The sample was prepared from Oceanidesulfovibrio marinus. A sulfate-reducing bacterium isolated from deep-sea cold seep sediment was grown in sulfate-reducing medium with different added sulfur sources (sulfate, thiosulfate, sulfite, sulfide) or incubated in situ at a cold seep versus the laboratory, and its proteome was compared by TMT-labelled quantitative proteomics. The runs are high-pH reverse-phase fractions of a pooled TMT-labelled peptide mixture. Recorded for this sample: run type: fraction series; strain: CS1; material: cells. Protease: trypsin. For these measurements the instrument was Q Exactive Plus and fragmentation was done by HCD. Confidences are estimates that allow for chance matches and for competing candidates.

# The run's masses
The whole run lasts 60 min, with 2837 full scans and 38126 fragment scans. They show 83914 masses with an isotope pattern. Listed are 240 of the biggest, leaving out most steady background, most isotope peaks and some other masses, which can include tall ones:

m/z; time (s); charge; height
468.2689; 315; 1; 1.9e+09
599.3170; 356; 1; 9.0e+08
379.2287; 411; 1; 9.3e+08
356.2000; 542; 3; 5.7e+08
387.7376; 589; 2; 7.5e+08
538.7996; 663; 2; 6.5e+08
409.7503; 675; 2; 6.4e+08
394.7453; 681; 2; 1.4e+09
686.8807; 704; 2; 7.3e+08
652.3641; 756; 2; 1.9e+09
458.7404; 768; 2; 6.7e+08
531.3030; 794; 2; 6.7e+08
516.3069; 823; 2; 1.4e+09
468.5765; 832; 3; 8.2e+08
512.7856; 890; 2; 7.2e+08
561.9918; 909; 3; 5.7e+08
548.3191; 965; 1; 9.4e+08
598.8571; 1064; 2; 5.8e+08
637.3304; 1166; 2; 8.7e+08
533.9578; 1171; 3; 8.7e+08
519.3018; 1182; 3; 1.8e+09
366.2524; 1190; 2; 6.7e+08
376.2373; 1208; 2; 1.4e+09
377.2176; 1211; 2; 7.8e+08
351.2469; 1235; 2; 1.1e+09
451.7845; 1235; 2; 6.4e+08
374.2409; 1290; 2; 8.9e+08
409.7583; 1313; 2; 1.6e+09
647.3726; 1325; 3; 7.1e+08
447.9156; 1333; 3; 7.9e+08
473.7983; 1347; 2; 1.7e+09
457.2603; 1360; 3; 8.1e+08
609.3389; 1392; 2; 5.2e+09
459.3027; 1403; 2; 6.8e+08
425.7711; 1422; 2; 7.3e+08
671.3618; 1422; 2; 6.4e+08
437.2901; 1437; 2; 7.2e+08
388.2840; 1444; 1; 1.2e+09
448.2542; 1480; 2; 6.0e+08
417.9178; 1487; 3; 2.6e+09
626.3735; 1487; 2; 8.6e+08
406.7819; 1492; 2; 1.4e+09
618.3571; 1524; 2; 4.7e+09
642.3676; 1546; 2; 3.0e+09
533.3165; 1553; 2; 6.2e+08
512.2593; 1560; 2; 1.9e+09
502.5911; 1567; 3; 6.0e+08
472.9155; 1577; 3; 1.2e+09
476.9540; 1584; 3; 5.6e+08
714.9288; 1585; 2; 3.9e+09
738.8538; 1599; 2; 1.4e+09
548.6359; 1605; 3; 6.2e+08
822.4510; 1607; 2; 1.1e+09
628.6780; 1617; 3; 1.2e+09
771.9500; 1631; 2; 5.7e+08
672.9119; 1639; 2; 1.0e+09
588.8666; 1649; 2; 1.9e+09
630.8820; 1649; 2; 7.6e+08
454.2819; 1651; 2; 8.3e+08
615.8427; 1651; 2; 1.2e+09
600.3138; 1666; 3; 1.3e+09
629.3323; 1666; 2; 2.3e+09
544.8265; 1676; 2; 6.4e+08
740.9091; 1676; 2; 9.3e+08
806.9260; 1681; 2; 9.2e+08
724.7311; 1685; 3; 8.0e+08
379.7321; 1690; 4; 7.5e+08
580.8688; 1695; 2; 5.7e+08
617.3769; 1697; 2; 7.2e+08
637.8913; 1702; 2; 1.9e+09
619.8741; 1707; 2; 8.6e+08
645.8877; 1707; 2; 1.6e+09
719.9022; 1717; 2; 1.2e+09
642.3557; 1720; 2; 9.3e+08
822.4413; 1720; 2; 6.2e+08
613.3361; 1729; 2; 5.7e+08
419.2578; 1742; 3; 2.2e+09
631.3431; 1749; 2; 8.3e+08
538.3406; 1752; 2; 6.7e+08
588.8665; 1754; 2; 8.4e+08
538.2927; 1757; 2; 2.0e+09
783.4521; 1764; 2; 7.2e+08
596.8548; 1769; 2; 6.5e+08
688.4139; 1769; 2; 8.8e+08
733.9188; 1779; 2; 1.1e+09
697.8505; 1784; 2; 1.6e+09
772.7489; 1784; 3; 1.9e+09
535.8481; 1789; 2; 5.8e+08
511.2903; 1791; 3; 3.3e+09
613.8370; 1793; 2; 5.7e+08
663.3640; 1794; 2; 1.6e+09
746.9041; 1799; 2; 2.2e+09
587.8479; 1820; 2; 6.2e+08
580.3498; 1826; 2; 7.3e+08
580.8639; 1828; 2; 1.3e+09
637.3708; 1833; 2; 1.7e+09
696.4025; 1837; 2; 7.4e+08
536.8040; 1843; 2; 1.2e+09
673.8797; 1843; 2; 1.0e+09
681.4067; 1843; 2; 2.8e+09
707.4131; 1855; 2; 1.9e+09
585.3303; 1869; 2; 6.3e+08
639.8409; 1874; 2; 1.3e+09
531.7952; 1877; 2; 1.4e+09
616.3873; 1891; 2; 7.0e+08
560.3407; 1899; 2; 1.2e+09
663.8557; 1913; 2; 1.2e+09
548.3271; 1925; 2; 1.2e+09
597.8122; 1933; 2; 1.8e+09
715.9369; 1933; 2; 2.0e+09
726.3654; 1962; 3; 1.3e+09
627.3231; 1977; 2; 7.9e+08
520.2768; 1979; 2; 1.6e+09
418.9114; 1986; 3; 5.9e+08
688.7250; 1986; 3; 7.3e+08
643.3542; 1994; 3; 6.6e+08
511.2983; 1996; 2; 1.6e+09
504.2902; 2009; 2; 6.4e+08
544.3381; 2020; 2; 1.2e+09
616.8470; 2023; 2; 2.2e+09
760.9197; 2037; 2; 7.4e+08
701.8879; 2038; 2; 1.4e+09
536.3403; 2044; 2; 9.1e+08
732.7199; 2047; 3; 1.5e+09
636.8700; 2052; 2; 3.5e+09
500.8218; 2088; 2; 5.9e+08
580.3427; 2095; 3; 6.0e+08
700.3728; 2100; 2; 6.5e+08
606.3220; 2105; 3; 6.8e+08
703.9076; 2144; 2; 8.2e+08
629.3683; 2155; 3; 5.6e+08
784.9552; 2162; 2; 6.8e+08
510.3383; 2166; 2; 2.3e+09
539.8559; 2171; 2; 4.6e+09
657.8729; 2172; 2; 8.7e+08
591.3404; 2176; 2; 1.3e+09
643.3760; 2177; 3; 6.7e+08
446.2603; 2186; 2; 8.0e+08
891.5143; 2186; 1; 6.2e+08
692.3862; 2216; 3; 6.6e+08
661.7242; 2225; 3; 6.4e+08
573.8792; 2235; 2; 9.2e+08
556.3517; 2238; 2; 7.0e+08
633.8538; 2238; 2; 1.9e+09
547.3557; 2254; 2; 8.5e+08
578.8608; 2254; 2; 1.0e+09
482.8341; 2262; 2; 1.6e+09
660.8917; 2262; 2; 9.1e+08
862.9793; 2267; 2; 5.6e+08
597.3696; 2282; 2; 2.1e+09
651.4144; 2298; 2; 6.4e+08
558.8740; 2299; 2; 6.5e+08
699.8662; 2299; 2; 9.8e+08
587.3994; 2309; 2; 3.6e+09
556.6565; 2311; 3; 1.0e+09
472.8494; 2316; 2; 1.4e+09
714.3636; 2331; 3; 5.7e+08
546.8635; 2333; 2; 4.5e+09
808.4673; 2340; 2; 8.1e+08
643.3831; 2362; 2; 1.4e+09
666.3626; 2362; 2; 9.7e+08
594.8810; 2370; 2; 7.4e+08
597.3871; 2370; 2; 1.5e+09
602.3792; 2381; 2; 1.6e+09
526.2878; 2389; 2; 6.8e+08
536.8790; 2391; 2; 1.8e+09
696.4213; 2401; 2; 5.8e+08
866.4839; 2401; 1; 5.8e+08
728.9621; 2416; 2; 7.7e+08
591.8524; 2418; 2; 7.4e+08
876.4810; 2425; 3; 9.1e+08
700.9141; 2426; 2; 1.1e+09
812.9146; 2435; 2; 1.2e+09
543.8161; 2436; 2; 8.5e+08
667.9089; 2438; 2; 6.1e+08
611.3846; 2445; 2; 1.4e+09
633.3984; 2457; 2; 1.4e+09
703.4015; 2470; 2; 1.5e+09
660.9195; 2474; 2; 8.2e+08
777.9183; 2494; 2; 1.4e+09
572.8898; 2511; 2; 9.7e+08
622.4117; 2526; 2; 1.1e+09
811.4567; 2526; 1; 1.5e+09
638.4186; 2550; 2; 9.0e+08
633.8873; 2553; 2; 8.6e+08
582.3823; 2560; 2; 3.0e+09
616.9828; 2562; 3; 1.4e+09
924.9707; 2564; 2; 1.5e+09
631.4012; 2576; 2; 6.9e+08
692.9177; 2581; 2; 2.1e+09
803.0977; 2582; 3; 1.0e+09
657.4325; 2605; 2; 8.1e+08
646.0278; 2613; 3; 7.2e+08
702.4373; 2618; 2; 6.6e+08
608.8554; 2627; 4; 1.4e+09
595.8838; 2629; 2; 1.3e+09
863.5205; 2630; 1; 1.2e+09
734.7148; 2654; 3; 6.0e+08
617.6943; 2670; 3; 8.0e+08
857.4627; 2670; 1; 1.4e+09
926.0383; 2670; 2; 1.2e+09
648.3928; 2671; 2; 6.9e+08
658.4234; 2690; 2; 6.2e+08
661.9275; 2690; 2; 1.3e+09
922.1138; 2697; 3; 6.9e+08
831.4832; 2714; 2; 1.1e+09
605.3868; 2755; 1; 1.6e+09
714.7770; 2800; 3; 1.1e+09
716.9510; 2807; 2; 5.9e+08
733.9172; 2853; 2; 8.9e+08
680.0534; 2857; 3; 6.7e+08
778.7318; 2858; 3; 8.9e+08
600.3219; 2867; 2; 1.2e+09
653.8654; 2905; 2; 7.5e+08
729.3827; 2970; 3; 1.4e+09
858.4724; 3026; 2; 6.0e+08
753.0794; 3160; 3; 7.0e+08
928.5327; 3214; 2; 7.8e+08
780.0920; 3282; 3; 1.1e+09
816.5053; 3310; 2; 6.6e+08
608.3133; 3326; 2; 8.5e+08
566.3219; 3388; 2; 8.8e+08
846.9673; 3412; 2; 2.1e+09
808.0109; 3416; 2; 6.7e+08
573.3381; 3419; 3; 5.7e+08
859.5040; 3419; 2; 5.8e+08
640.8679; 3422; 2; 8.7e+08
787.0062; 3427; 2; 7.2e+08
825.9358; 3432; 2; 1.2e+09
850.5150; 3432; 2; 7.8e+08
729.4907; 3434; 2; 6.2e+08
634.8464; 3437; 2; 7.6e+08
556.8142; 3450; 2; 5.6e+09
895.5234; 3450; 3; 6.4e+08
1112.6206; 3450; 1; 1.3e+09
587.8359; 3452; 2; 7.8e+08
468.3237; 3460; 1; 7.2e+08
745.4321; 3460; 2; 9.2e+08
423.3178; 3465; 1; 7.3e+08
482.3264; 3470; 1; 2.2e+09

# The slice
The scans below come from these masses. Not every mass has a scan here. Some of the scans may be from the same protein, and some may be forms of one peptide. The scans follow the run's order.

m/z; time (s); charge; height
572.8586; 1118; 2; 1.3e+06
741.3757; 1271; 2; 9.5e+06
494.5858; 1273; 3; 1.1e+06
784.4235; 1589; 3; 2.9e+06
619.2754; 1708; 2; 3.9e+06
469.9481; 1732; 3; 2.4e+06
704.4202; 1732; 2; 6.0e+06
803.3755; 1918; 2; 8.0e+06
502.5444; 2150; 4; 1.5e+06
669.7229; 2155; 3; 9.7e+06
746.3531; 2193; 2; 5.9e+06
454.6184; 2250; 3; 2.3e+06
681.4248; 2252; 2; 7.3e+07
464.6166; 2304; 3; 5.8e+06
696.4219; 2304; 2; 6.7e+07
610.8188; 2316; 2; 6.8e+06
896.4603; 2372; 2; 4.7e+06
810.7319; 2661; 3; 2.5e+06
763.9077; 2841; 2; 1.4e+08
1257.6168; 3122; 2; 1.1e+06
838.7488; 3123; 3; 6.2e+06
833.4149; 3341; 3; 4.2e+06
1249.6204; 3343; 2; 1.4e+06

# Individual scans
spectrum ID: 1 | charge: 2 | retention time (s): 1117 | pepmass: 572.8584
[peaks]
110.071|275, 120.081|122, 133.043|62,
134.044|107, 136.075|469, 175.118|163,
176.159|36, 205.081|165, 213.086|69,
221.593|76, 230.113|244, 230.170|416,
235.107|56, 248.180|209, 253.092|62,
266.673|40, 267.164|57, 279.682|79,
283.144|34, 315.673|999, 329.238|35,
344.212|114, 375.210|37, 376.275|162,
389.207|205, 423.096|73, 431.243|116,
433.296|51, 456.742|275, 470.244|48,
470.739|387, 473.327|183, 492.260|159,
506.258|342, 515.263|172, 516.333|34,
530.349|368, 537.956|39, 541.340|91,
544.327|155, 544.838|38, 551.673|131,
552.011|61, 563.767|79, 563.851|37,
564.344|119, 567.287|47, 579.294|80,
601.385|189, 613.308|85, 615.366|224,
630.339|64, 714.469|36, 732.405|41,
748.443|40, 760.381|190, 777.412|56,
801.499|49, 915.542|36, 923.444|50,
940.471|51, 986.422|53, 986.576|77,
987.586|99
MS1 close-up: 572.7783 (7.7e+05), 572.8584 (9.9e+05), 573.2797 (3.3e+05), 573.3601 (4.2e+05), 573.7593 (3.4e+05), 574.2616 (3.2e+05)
Assignments:
376.275  y1
433.296  y2
530.349  y3
601.385  y4
714.469  y5
801.499  y6
344.212  b1
431.243  b2
544.327  b3
615.366  b4
516.333  a3
563.851  prec-H2O++
564.344  prec-NH3++
230.170  cleaved tag
Call: (tmt)-NSIAPGK(tmt) (confidence 99%)

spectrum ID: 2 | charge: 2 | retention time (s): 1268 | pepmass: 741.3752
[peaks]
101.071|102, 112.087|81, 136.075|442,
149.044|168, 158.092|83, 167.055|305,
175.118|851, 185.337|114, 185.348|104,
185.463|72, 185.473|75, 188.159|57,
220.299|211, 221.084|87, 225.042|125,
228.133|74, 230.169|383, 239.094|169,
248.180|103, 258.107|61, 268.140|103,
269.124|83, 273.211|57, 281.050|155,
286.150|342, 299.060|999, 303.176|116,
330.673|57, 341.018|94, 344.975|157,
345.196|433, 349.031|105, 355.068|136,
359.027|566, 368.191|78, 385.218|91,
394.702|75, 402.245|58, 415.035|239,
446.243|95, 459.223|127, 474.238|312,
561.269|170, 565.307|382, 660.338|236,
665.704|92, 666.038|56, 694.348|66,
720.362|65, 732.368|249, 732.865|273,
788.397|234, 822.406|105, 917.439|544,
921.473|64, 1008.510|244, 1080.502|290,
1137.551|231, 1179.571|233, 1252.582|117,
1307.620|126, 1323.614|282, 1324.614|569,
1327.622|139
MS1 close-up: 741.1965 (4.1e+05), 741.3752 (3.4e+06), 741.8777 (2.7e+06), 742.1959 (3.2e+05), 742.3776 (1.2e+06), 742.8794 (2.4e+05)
Assignments:
175.118  y1
303.176  y2
402.245  y3
565.307  y4
694.348  y5
822.406  y6
921.473  y7
1008.510  y8
1137.551  y9
345.196  b1
474.238  b2
561.269  b3
660.338  b4
788.397  b5
917.439  b6
1080.502  b7
1179.571  b8
1307.620  b9
158.092  y1-NH3
286.150  y2-NH3
385.218  y3-NH3
446.243  a2
732.368  prec-H2O++
732.865  prec-NH3++
228.133  int. VQ
258.107  int. QE
101.071  immonium Q
112.087  immonium R-NH3
136.075  immonium Y
230.169  cleaved tag
Call: (tmt)-DESVQEYVQR (confidence 99%)

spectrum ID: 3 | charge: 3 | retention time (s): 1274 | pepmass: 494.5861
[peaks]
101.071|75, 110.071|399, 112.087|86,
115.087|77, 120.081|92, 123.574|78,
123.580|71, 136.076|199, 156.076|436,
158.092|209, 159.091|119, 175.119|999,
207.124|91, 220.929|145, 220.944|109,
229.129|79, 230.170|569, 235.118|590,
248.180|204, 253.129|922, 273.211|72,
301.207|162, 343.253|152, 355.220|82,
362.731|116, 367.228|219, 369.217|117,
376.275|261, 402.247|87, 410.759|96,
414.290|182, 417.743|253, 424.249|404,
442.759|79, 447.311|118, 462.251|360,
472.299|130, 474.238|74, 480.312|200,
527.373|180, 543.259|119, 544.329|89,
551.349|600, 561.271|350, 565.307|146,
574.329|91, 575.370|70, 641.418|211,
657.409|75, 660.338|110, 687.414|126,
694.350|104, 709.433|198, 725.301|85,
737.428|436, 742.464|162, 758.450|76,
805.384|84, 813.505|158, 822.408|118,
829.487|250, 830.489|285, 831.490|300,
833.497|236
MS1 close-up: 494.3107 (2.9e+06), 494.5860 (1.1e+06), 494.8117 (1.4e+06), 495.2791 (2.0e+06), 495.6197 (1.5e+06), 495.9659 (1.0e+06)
Same neutral mass as scan 2, in a different charge state and at about the same time. Recurring here: that scan's b2, b3, b4, y1, y3, y4, y5 and y6.
Assignments:
175.119  y1
402.247  y3
565.307  y4
694.350  y5
822.408  y6
474.238  b2
561.271  b3
660.338  b4
158.092  y1-NH3
805.384  y6-NH3
543.259  b3-H2O
101.071  immonium Q
112.087  immonium R-NH3
136.076  immonium Y
230.170  cleaved tag
Call: (tmt)-DESVQEYVQR (confidence 99%)
Probably co-isolated: (tmt)-ALINTAR (2+), giving b2 414.290, b3 527.373, y5 574.329, b4 641.418, y6 687.414, b5 742.464, b6 813.505

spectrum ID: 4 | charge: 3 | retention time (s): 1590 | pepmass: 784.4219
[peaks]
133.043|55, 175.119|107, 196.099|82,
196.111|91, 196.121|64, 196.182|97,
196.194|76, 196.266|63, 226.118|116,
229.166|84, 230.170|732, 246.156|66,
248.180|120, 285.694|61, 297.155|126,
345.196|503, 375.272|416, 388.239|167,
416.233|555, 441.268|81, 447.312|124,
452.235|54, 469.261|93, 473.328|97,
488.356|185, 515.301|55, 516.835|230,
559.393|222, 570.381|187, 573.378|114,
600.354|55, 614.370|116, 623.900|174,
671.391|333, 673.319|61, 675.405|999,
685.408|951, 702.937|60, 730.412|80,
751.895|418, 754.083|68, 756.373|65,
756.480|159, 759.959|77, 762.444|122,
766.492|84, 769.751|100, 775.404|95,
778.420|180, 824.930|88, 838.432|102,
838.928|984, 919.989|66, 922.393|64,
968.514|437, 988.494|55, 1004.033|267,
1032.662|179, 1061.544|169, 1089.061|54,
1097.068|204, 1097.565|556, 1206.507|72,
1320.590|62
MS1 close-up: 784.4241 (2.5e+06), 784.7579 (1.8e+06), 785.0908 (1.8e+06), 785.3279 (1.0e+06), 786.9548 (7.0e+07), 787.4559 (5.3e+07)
Assignments:
447.312  y2
675.405  y4
1032.662  y5
516.835  y5++
573.378  y6++
623.900  y7++
702.937  y9++
759.959  y11++
919.989  y13++
968.514  y14++
1004.033  y15++
345.196  b1
416.233  b2
673.319  b4
1206.507  b10
838.928  b12++
988.494  b15++
388.239  a2
778.420  prec-H2O+++
133.043  immonium C(cam)
230.170  cleaved tag
Call: (tmt)-DAPC(cam)C(cam)GGSATIK(tmt)PMAK(tmt) (confidence 99%)

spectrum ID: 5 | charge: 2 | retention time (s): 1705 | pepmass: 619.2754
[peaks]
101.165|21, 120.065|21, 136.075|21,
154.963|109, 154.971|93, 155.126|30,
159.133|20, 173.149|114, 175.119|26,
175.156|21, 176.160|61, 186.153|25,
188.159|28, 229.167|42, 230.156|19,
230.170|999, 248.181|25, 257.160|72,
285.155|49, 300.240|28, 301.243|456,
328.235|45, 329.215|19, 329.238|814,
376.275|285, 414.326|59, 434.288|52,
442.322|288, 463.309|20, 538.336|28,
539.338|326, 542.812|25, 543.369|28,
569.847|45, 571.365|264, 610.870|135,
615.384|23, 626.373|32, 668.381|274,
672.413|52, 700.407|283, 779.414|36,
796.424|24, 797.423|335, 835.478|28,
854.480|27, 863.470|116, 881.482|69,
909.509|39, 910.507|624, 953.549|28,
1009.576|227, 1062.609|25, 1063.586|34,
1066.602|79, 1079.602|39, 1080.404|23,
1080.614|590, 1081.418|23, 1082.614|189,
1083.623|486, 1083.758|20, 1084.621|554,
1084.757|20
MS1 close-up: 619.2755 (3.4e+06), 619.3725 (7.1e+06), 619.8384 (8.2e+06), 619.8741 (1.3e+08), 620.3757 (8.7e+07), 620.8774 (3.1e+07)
Assignments: no ion series assigned
Call: unknown

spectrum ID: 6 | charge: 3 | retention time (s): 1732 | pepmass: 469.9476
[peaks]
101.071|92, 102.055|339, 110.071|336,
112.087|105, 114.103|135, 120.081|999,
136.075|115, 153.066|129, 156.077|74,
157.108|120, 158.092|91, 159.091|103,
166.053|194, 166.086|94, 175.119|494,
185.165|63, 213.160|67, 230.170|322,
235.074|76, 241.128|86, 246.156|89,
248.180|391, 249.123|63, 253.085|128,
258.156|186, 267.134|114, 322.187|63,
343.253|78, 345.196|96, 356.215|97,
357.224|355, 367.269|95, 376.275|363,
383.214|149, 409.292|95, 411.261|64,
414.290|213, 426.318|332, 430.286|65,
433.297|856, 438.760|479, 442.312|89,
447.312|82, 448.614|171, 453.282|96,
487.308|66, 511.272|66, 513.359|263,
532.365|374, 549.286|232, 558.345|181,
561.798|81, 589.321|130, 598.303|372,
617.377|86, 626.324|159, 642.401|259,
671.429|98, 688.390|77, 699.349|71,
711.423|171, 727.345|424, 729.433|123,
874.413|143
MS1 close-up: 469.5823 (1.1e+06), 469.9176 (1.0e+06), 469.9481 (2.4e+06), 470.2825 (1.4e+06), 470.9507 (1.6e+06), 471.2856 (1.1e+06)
Assignments:
376.275  y1
433.297  y2
532.365  y3
343.253  b1
414.290  b2
513.359  b3
642.401  b4
729.433  b5
711.423  b5-H2O
448.614  prec-CH4SO+++
102.055  immonium E
230.170  cleaved tag
Call: (tmt)-IAVESM(ox)VGK(tmt) (confidence 99%)

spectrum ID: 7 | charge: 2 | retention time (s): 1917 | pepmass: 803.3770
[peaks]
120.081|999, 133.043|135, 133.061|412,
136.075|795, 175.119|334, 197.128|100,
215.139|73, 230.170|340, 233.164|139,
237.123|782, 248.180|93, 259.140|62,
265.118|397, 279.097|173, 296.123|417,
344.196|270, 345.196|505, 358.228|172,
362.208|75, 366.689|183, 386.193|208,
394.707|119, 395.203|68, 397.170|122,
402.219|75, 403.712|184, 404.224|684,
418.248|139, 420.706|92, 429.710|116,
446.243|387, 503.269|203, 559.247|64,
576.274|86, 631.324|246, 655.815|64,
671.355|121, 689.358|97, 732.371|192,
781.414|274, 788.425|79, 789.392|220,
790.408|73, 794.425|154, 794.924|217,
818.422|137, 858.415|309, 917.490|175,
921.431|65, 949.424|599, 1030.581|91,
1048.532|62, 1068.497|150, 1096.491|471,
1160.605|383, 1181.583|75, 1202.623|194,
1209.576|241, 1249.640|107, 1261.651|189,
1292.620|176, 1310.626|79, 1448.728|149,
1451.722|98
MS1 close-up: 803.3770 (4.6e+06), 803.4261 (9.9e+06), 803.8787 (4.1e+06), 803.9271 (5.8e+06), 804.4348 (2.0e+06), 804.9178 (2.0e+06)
Assignments:
133.061  y1
296.123  y2
397.170  y3
503.269  b3
631.324  b4
732.371  b5
789.392  b6
949.424  b7
1096.491  b8
1209.576  b9
1310.626  b10
279.097  y2-NH3
1292.620  b10-H2O
921.431  a7
1068.497  a8
1181.583  a9
344.196  int. FIT-H2O
362.208  int. FIT
120.081  immonium F
133.043  immonium C(cam)
136.075  immonium Y
230.170  cleaved tag
Call: (tmt)-SADQTGC(cam)FITYN (confidence 99%)

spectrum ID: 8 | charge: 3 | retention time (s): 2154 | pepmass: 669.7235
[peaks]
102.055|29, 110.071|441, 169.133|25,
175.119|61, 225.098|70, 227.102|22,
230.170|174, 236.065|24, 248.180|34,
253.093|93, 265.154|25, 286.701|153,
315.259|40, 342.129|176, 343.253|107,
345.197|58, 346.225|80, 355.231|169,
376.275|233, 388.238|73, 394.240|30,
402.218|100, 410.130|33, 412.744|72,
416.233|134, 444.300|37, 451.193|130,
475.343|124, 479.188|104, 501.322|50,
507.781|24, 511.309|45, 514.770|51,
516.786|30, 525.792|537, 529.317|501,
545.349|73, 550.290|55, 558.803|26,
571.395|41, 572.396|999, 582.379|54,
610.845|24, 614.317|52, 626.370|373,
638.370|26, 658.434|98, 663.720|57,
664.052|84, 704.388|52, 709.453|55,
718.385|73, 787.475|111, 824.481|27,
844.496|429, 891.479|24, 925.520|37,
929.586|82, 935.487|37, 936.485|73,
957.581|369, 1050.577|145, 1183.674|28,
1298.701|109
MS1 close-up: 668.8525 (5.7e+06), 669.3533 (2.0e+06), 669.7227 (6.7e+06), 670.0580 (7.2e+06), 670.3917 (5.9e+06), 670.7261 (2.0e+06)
Assignments:
376.275  y1
475.343  y2
572.396  y3
286.701  y3++
709.453  y4
355.231  y4++
824.481  y5
412.744  y5++
1050.577  y7
525.792  y7++
610.845  y9++
343.253  b1
444.300  b2
545.349  b3
658.434  b4
787.475  b5
844.496  b6
957.581  b7
1183.674  b9
1298.701  b10
718.385  b11++
516.786  y7-H2O++
315.259  a1
929.586  a7
663.720  prec-H2O+++
225.098  int. DH-CO
227.102  int. PE
253.093  int. DH
342.129  int. PED
479.188  int. PEDH
102.055  immonium E
110.071  immonium H
230.170  cleaved tag
664.052  prec-H2O+++ 13C
Call: (tmt)-ITTIEGIPEDHPVK(tmt) (confidence 99%)

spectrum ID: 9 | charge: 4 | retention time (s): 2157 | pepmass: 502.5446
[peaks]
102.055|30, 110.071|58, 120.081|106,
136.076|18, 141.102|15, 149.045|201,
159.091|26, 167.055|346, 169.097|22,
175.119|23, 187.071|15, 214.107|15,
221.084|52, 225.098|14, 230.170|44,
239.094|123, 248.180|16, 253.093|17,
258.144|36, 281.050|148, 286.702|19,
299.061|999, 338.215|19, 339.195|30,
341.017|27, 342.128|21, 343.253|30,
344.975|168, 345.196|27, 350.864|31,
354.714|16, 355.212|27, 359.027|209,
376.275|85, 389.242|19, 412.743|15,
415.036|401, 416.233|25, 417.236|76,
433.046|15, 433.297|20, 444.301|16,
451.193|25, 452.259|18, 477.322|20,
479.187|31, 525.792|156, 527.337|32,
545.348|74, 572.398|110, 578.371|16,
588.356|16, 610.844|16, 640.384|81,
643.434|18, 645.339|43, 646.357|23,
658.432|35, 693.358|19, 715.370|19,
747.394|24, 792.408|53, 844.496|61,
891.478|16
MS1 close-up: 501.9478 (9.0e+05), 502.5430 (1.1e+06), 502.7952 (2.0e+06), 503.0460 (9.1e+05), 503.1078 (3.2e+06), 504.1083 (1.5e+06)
The same neutral mass as scan 8, in a different charge state and at about the same time. Shared peaks include that scan's b4, b6, y1, y3, y3++, y5++, y7++ and y9++.
Assignments:
376.275  y1
572.398  y3
286.702  y3++
412.743  y5++
525.792  y7++
350.864  y7+++
610.844  y9++
343.253  b1
444.301  b2
545.348  b3
658.432  b4
844.496  b6
527.337  b3-H2O
102.055  immonium E
110.071  immonium H
230.170  cleaved tag
Call: (tmt)-ITTIEGIPEDHPVK(tmt) (confidence 99%)

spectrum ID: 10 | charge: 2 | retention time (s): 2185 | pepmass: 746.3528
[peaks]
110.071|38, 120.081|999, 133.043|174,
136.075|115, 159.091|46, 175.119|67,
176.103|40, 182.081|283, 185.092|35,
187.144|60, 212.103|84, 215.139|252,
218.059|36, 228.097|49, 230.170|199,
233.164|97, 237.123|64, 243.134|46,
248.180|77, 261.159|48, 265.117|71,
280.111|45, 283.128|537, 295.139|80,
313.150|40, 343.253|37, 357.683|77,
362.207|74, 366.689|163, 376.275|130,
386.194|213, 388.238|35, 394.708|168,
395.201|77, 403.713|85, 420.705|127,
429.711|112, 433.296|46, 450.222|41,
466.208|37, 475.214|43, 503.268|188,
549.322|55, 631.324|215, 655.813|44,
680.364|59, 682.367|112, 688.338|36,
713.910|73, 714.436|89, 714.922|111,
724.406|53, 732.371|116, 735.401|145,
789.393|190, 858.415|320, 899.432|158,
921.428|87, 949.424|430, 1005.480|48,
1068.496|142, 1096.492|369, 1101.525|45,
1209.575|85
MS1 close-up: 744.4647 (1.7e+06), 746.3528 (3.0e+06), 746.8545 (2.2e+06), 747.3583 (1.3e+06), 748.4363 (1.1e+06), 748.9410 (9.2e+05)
Relative to scan 7, the neutral mass is about 114.05 Da lighter. Shared peaks include that scan's b3, b4, b5, b6, b7, b8 and b9. Shifted by that mass: that scan's y2 to 182.081 (y1 here), y3 to 283.128 (y2 here).
Assignments:
182.081  y1
283.128  y2
388.238  b2
503.268  b3
631.324  b4
732.371  b5
789.393  b6
949.424  b7
1096.492  b8
1209.575  b9
265.117  y2-H2O
921.428  a7
1068.496  a8
187.144  int. IT-CO
215.139  int. IT
218.059  int. GC(cam)
233.164  int. FI-CO
261.159  int. FI
362.207  int. FIT
120.081  immonium F
133.043  immonium C(cam)
136.075  immonium Y
230.170  cleaved tag
Call: (tmt)-SADQTGC(cam)FITY (confidence 99%)

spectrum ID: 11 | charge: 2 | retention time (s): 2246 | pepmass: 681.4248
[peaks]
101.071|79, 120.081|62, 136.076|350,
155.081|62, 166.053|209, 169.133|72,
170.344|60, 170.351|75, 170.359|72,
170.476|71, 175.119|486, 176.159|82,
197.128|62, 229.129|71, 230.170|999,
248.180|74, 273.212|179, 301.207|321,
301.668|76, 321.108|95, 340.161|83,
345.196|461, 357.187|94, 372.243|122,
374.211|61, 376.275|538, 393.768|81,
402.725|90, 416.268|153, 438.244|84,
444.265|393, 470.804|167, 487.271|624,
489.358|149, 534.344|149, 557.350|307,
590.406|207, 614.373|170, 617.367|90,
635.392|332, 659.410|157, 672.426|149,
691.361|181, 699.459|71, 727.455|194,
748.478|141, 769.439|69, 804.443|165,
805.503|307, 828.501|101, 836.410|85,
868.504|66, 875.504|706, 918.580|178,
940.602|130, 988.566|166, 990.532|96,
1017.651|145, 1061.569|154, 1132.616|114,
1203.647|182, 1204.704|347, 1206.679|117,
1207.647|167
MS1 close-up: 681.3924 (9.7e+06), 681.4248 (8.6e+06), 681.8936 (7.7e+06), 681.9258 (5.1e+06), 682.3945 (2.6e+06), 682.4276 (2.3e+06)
Assignments:
376.275  y1
534.344  y3
635.392  y4
748.478  y5
805.503  y6
918.580  y7
1017.651  y8
345.196  b1
444.265  b2
557.350  b3
614.373  b4
727.455  b5
828.501  b6
416.268  a2
699.459  a5
230.170  cleaved tag
Call: (tmt)-DVLGLTGTK(tmt) (confidence 99%)

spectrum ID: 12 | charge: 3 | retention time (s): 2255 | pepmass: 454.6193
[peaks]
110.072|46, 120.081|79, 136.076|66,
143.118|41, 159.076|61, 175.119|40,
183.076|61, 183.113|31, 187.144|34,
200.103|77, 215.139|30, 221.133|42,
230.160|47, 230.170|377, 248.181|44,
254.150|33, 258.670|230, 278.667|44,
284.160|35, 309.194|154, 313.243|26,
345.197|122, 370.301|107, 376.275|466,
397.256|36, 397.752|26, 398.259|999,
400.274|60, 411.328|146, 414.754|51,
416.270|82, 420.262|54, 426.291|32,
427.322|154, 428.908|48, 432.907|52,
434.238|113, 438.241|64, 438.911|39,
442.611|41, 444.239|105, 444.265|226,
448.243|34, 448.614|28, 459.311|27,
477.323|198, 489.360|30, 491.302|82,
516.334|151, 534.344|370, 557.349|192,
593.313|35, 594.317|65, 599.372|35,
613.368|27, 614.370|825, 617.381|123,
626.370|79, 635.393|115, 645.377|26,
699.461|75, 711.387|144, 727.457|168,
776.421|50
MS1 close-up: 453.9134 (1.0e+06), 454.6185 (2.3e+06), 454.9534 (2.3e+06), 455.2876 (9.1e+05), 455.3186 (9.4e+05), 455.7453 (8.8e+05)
The same neutral mass as scan 11, in a different charge state and at about the same time. Recurring here: that scan's b1, b2, b3, b4, b5, y1, y3 and y4.
Assignments:
376.275  y1
477.323  y2
534.344  y3
635.393  y4
345.197  b1
444.265  b2
557.349  b3
614.370  b4
727.457  b5
459.311  y2-H2O
230.160  y2-H2O++
516.334  y3-H2O
258.670  y3-H2O++
617.381  y4-H2O
309.194  y4-H2O++
416.270  a2
699.461  a5
448.614  prec-H2O+++
159.076  int. TG
187.144  int. LT-CO
215.139  int. LT
230.170  cleaved tag
Call: (tmt)-DVLGLTGTK(tmt) (confidence 99%)

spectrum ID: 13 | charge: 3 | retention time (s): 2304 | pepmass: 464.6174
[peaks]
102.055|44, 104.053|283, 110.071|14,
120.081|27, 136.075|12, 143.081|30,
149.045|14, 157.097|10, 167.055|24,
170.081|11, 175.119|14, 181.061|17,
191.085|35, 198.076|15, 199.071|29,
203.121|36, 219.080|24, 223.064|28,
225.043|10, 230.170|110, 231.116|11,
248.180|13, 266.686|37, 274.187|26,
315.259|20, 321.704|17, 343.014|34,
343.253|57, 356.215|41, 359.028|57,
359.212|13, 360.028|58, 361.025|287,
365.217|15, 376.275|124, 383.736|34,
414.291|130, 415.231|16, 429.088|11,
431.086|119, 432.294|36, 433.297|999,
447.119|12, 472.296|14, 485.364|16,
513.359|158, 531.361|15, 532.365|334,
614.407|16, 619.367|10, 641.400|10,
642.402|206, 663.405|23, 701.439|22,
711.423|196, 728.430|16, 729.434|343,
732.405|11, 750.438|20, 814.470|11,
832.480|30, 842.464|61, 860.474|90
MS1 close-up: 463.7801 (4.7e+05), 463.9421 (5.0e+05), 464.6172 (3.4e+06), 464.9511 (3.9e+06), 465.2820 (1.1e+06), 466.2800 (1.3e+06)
Compared with scan 6, this peptide measures about 15.99 Da lighter. The peaks in common include that scan's b1, b2, b3, b4, b5, y1, y2 and y3.
Assignments:
376.275  y1
433.297  y2
532.365  y3
266.686  y3++
663.405  y4
750.438  y5
343.253  b1
414.291  b2
513.359  b3
642.402  b4
729.434  b5
860.474  b6
711.423  b5-H2O
842.464  b6-H2O
315.259  a1
485.364  a3
614.407  a4
701.439  a5
832.480  a6
157.097  int. VG
191.085  int. SM-CO
203.121  int. MV-CO
219.080  int. SM
231.116  int. MV
102.055  immonium E
104.053  immonium M
230.170  cleaved tag
Call: (tmt)-IAVESMVGK(tmt) (confidence 99%)

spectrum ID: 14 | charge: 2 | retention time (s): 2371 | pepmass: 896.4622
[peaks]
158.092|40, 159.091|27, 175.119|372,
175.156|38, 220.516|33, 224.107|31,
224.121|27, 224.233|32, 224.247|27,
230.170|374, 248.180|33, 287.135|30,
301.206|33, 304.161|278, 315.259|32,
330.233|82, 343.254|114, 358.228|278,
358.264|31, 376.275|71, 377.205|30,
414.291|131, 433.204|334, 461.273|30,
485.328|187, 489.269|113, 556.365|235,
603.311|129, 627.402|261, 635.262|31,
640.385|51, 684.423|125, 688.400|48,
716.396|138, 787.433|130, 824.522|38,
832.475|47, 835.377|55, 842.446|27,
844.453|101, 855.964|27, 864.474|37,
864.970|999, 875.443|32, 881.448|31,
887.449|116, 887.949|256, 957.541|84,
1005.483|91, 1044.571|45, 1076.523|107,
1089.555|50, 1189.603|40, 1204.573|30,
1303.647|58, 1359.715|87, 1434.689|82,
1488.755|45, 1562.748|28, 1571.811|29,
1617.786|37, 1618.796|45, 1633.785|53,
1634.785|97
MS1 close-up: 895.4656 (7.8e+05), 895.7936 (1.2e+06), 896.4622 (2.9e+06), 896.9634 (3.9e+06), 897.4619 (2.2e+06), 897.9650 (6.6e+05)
Assignments:
175.119  y1
304.161  y2
433.204  y3
635.262  y5
835.377  y7
1005.483  y9
1076.523  y10
1189.603  y11
1303.647  y12
1434.689  y13
358.228  b1
489.269  b2
603.311  b3
716.396  b4
787.433  b5
844.453  b6
957.541  b7
1044.571  b8
1359.715  b11
1488.755  b12
1617.786  b13
158.092  y1-NH3
287.135  y2-NH3
330.233  a1
461.273  a2
688.400  a4
887.449  prec-H2O++
887.949  prec-NH3++
230.170  cleaved tag
1618.796  b13 13C
Call: (tmt)-QMNLAGLSLSDEER (confidence 99%)

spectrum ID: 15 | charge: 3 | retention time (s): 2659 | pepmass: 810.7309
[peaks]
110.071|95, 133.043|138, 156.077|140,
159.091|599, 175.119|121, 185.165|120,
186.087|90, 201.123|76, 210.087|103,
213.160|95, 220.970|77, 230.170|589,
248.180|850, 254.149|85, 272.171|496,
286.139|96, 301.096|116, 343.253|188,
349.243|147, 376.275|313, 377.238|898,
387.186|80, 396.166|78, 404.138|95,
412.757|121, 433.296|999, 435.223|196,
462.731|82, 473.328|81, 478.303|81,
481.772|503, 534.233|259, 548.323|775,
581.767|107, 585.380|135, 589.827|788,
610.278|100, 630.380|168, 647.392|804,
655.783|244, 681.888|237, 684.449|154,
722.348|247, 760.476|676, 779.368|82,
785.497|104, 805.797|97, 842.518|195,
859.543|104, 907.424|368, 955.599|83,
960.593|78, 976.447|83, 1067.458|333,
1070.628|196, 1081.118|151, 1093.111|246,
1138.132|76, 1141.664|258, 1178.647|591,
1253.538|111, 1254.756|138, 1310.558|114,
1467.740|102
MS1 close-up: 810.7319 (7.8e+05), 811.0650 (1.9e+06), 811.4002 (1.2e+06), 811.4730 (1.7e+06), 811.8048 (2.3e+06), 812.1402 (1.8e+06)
Assignments:
376.275  y1
433.296  y2
548.323  y3
647.392  y4
760.476  y5
859.543  y6
960.593  y7
377.238  b1
722.348  b5
779.368  b6
907.424  b7
1067.458  b8
1253.538  b9
1310.558  b10
842.518  y6-NH3
349.243  a1
185.165  int. VI-CO
186.087  int. GQ
201.123  int. TV
213.160  int. VI
404.138  int. C(cam)WG
133.043  immonium C(cam)
159.091  immonium W
230.170  cleaved tag
Call: (tmt)-FGC(cam)GAGQC(cam)WGC(cam)TVIVDGK(tmt) (confidence 99%)

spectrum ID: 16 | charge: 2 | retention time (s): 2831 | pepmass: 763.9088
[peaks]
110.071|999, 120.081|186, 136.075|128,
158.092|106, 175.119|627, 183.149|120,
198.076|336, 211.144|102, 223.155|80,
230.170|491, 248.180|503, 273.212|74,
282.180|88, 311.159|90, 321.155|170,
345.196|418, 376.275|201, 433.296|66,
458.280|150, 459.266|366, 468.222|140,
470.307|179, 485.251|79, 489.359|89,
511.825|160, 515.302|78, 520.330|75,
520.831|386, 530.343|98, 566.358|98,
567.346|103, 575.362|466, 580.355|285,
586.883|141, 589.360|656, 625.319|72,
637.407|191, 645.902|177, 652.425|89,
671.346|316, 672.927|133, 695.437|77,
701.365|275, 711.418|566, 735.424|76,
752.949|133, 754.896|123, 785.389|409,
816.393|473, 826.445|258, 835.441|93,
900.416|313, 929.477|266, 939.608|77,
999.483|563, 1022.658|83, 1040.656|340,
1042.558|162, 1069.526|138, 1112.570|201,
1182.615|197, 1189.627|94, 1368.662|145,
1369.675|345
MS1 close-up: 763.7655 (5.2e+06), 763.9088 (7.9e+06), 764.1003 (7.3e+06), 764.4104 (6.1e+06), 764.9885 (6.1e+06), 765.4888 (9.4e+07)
Assignments:
175.119  y1
485.251  y3
711.418  y5
826.445  y6
1069.526  y9
1182.615  y10
345.196  b1
458.280  b2
515.302  b3
701.365  b5
816.393  b6
929.477  b7
1042.558  b8
1189.627  b9
158.092  y1-NH3
321.155  y2-NH3
468.222  y3-NH3
754.896  prec-H2O++
120.081  immonium F
136.075  immonium Y
230.170  cleaved tag
Call: (tmt)-DLGADDLIFYR (confidence 99%)

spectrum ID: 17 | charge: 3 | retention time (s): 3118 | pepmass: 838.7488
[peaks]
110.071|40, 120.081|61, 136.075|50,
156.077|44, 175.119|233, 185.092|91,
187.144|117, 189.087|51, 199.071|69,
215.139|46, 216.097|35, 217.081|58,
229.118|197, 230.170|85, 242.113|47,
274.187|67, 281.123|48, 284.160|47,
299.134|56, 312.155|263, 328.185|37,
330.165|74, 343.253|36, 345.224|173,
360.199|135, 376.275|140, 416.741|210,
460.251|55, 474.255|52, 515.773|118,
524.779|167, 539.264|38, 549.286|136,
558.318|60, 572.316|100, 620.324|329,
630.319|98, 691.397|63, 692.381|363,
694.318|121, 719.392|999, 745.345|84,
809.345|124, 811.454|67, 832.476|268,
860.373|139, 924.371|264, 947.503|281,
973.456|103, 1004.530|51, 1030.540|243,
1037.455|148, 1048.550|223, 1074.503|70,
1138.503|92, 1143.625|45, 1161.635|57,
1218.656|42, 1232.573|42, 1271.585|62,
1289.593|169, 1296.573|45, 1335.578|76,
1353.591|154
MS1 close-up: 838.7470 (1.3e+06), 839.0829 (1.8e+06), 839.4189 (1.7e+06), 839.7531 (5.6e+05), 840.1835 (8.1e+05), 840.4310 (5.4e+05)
Assignments:
175.119  y1
274.187  y2
345.224  y3
460.251  y4
694.318  y6
809.345  y7
924.371  y8
1037.455  y9
1138.503  y10
1296.573  y12
1353.591  y13
549.286  b3
620.324  b4
719.392  b5
832.476  b6
947.503  b7
1048.550  b8
1161.635  b9
1218.656  b10
630.319  y6-CH4SO
745.345  y7-CH4SO
860.373  y8-CH4SO
973.456  y9-CH4SO
1074.503  y10-CH4SO
1232.573  y12-CH4SO
1289.593  y13-CH4SO
1335.578  y13-H2O
1030.540  b8-H2O
1143.625  b9-H2O
691.397  a5
187.144  int. TI-CO
189.087  int. DT-CO
199.071  int. DT-H2O
215.139  int. TI
216.097  int. GGT
217.081  int. DT
229.118  int. ID
312.155  int. IDT-H2O
328.185  int. VID
330.165  int. IDT
120.081  immonium F
230.170  cleaved tag
Call: (tmt)-GFDAVIDTIGGTTLDDSM(ox)DAVR (confidence 99%)

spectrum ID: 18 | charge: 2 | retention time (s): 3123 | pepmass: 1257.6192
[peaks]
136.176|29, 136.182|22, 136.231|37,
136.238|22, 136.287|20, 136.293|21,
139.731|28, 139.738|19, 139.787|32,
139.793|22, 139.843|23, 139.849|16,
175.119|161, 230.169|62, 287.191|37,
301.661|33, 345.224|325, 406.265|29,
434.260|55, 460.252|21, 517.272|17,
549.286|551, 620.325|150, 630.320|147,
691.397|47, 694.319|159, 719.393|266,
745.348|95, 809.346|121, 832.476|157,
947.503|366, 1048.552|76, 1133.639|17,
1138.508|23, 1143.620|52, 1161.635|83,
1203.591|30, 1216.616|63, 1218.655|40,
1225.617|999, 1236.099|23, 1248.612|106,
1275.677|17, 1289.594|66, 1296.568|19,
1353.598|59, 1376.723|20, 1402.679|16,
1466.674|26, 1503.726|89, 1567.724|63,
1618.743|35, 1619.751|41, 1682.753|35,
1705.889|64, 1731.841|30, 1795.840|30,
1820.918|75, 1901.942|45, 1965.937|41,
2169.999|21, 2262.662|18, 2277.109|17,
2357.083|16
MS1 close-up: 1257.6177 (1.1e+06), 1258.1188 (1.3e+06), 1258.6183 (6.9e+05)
Same neutral mass as scan 17, at another charge and at about the same time. Recurring here: scan 17's y1, y3, y4, y6, y7, y10, y12 and y13.
Assignments:
175.119  y1
345.224  y3
460.252  y4
694.319  y6
809.346  y7
1138.508  y10
1296.568  y12
1353.598  y13
1466.674  y14
1567.724  y15
1682.753  y16
1795.840  y17
1965.937  y19
287.191  b1
434.260  b2
549.286  b3
620.325  b4
719.393  b5
832.476  b6
947.503  b7
1048.552  b8
1161.635  b9
1218.655  b10
1275.677  b11
1376.723  b12
1705.889  b15
1820.918  b16
2169.999  b19
630.320  y6-CH4SO
745.348  y7-CH4SO
1289.594  y13-CH4SO
1402.679  y14-CH4SO
1503.726  y15-CH4SO
1731.841  y17-CH4SO
1901.942  y19-CH4SO
1143.620  b9-H2O
406.265  a2
691.397  a5
1133.639  a9
1225.617  prec-CH4SO++
1248.612  prec-H2O++
230.169  cleaved tag
Call: (tmt)-GFDAVIDTIGGTTLDDSM(ox)DAVR (confidence 99%)

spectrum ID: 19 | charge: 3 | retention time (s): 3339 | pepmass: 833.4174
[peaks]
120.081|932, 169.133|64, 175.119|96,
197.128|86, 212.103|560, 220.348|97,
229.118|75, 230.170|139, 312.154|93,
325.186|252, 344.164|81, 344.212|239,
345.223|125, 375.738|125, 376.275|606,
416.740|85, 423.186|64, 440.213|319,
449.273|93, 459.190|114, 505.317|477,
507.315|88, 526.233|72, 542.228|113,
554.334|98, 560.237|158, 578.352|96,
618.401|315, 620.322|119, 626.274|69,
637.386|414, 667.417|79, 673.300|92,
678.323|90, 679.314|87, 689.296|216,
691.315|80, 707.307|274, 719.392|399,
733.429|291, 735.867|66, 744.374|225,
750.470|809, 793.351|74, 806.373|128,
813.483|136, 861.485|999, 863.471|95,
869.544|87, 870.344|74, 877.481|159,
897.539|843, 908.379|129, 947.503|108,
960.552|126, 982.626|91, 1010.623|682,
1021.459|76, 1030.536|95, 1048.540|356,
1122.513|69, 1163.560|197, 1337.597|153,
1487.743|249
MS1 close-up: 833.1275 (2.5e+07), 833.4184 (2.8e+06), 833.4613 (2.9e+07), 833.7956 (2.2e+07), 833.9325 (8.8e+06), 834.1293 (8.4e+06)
Relative to scan 18, the neutral mass is about 15.99 Da lighter. The peaks in common include scan 18's b4, b5, b7, b8, y1 and y3. Moved by the same mass: that scan's y6 to 678.323, y7 to 793.351, y10 to 1122.513, y13 to 1337.597.
Assignments:
175.119  y1
345.223  y3
678.323  y6
793.351  y7
908.379  y8
1021.459  y9
1122.513  y10
1337.597  y13
620.322  b4
719.392  b5
947.503  b7
1048.540  b8
1030.536  b8-H2O
120.081  immonium F
230.170  cleaved tag
Call: (tmt)-GFDAVIDTIGGTTLDDSMDAVR (confidence 99%)
Probably co-isolated: (tmt)-NPPVIFIPNLDGEEDLEK(tmt) (3+), giving y1 376.275, y2 505.317, y3 618.401, b4 637.386, y4 733.429, b5 750.470, b6 897.539, b7 1010.623, y8 1163.560, y11 1487.743

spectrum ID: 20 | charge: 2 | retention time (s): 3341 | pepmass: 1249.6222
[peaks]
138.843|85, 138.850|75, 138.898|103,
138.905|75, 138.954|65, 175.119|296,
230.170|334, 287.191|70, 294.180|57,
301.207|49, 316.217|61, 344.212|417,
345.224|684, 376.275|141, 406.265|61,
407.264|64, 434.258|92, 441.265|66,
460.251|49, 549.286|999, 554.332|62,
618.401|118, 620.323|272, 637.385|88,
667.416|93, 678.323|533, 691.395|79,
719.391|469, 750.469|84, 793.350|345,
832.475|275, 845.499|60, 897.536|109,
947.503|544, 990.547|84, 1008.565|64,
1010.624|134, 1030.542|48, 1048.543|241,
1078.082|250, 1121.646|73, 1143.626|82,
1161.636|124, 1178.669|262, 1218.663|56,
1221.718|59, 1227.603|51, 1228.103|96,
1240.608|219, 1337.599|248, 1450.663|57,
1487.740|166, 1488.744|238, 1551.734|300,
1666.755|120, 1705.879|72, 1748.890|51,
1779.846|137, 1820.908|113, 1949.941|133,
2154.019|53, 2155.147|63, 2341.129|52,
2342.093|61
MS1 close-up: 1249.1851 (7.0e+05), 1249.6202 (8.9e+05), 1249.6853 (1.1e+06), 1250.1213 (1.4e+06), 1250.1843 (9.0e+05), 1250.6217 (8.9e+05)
Same neutral mass as scan 19, in a different charge state and at about the same time. Shared peaks include that scan's b5, b7, b8, y1, y3, y6, y7 and y13.
Assignments:
175.119  y1
345.224  y3
460.251  y4
678.323  y6
793.350  y7
1337.599  y13
1551.734  y15
1666.755  y16
1779.846  y17
1949.941  y19
287.191  b1
434.258  b2
549.286  b3
620.323  b4
719.391  b5
832.475  b6
947.503  b7
1048.543  b8
1161.636  b9
1218.663  b10
1705.879  b15
1820.908  b16
2154.019  b19
1030.542  b8-H2O
1143.626  b9-H2O
406.265  a2
691.395  a5
1240.608  prec-H2O++
230.170  cleaved tag
Call: (tmt)-GFDAVIDTIGGTTLDDSMDAVR (confidence 99%)
Probably co-isolated: (tmt)-NPPVIFIPNLDGEEDLEK(tmt) (2+), giving y1 376.275, b2 441.265, y3 618.401, b4 637.385, b5 750.469, b6 897.536, b7 1010.624, b9 1221.718, y11 1487.740

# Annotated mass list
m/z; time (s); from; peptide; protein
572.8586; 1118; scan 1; (tmt)-NSIAPGK(tmt); DUF3089 domain-containing protein (A0ABX6NBB9)
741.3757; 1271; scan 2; (tmt)-DESVQEYVQR; Quinone oxidoreductase (A0A6P1ZEE4)
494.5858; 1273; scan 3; (tmt)-DESVQEYVQR; Quinone oxidoreductase (A0A6P1ZEE4)
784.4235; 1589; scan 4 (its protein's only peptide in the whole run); (tmt)-DAPC(cam)C(cam)GGSATIK(tmt)PMAK(tmt); Virus attachment protein p12 family protein (A0A6P1ZBL1) (rests on one peptide)
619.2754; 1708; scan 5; unknown; -
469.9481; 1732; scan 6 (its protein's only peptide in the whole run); (tmt)-IAVESM(ox)VGK(tmt); Pyridoxamine 5'-phosphate oxidase family protein (A0ABX6NHM3) (rests on one peptide)
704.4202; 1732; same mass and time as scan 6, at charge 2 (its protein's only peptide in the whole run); (tmt)-IAVESM(ox)VGK(tmt); Pyridoxamine 5'-phosphate oxidase family protein (A0ABX6NHM3) (rests on one peptide)
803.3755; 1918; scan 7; (tmt)-SADQTGC(cam)FITYN; DUF3089 domain-containing protein (A0ABX6NBB9)
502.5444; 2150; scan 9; (tmt)-ITTIEGIPEDHPVK(tmt); (2Fe-2S)-binding protein (A0ABX6NGT5)
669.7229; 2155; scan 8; (tmt)-ITTIEGIPEDHPVK(tmt); (2Fe-2S)-binding protein (A0ABX6NGT5)
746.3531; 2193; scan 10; (tmt)-SADQTGC(cam)FITY; DUF3089 domain-containing protein (A0ABX6NBB9)
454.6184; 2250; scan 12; (tmt)-DVLGLTGTK(tmt); (2Fe-2S)-binding protein (A0ABX6NGT5)
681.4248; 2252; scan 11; (tmt)-DVLGLTGTK(tmt); (2Fe-2S)-binding protein (A0ABX6NGT5)
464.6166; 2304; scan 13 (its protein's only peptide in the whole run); (tmt)-IAVESMVGK(tmt); Pyridoxamine 5'-phosphate oxidase family protein (A0ABX6NHM3) (rests on one peptide)
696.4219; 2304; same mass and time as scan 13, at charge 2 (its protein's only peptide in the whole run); (tmt)-IAVESMVGK(tmt); Pyridoxamine 5'-phosphate oxidase family protein (A0ABX6NHM3) (rests on one peptide)
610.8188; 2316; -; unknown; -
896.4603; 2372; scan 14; (tmt)-QMNLAGLSLSDEER; DUF3089 domain-containing protein (A0ABX6NBB9)
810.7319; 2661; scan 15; (tmt)-FGC(cam)GAGQC(cam)WGC(cam)TVIVDGK(tmt); (2Fe-2S)-binding protein (A0ABX6NGT5)
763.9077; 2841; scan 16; (tmt)-DLGADDLIFYR; Quinone oxidoreductase (A0A6P1ZEE4)
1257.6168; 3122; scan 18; (tmt)-GFDAVIDTIGGTTLDDSM(ox)DAVR; Quinone oxidoreductase (A0A6P1ZEE4)
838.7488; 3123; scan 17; (tmt)-GFDAVIDTIGGTTLDDSM(ox)DAVR; Quinone oxidoreductase (A0A6P1ZEE4)
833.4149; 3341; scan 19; (tmt)-GFDAVIDTIGGTTLDDSMDAVR; Quinone oxidoreductase (A0A6P1ZEE4)
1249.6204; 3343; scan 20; (tmt)-GFDAVIDTIGGTTLDDSMDAVR; Quinone oxidoreductase (A0A6P1ZEE4)

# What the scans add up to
- Scans 1, 7, 10 and 14: 4 peptides of DUF3089 domain-containing protein (E8L03_02655, A0ABX6NBB9). These scans cover residues 174-187 and 270-287 of its 396 residues.
- Scans 2, 3, 16, 17, 18, 19 and 20: 3 peptides of Quinone oxidoreductase (DQK91_17140, A0A6P1ZEE4). These scans cover residues 187-207 and 213-234 of its 329 residues.
- Scans 8, 9, 11, 12 and 15: 3 peptides of (2Fe-2S)-binding protein (E8L03_08225, A0ABX6NGT5). These scans cover residues 27-53 and 70-83 of its 150 residues.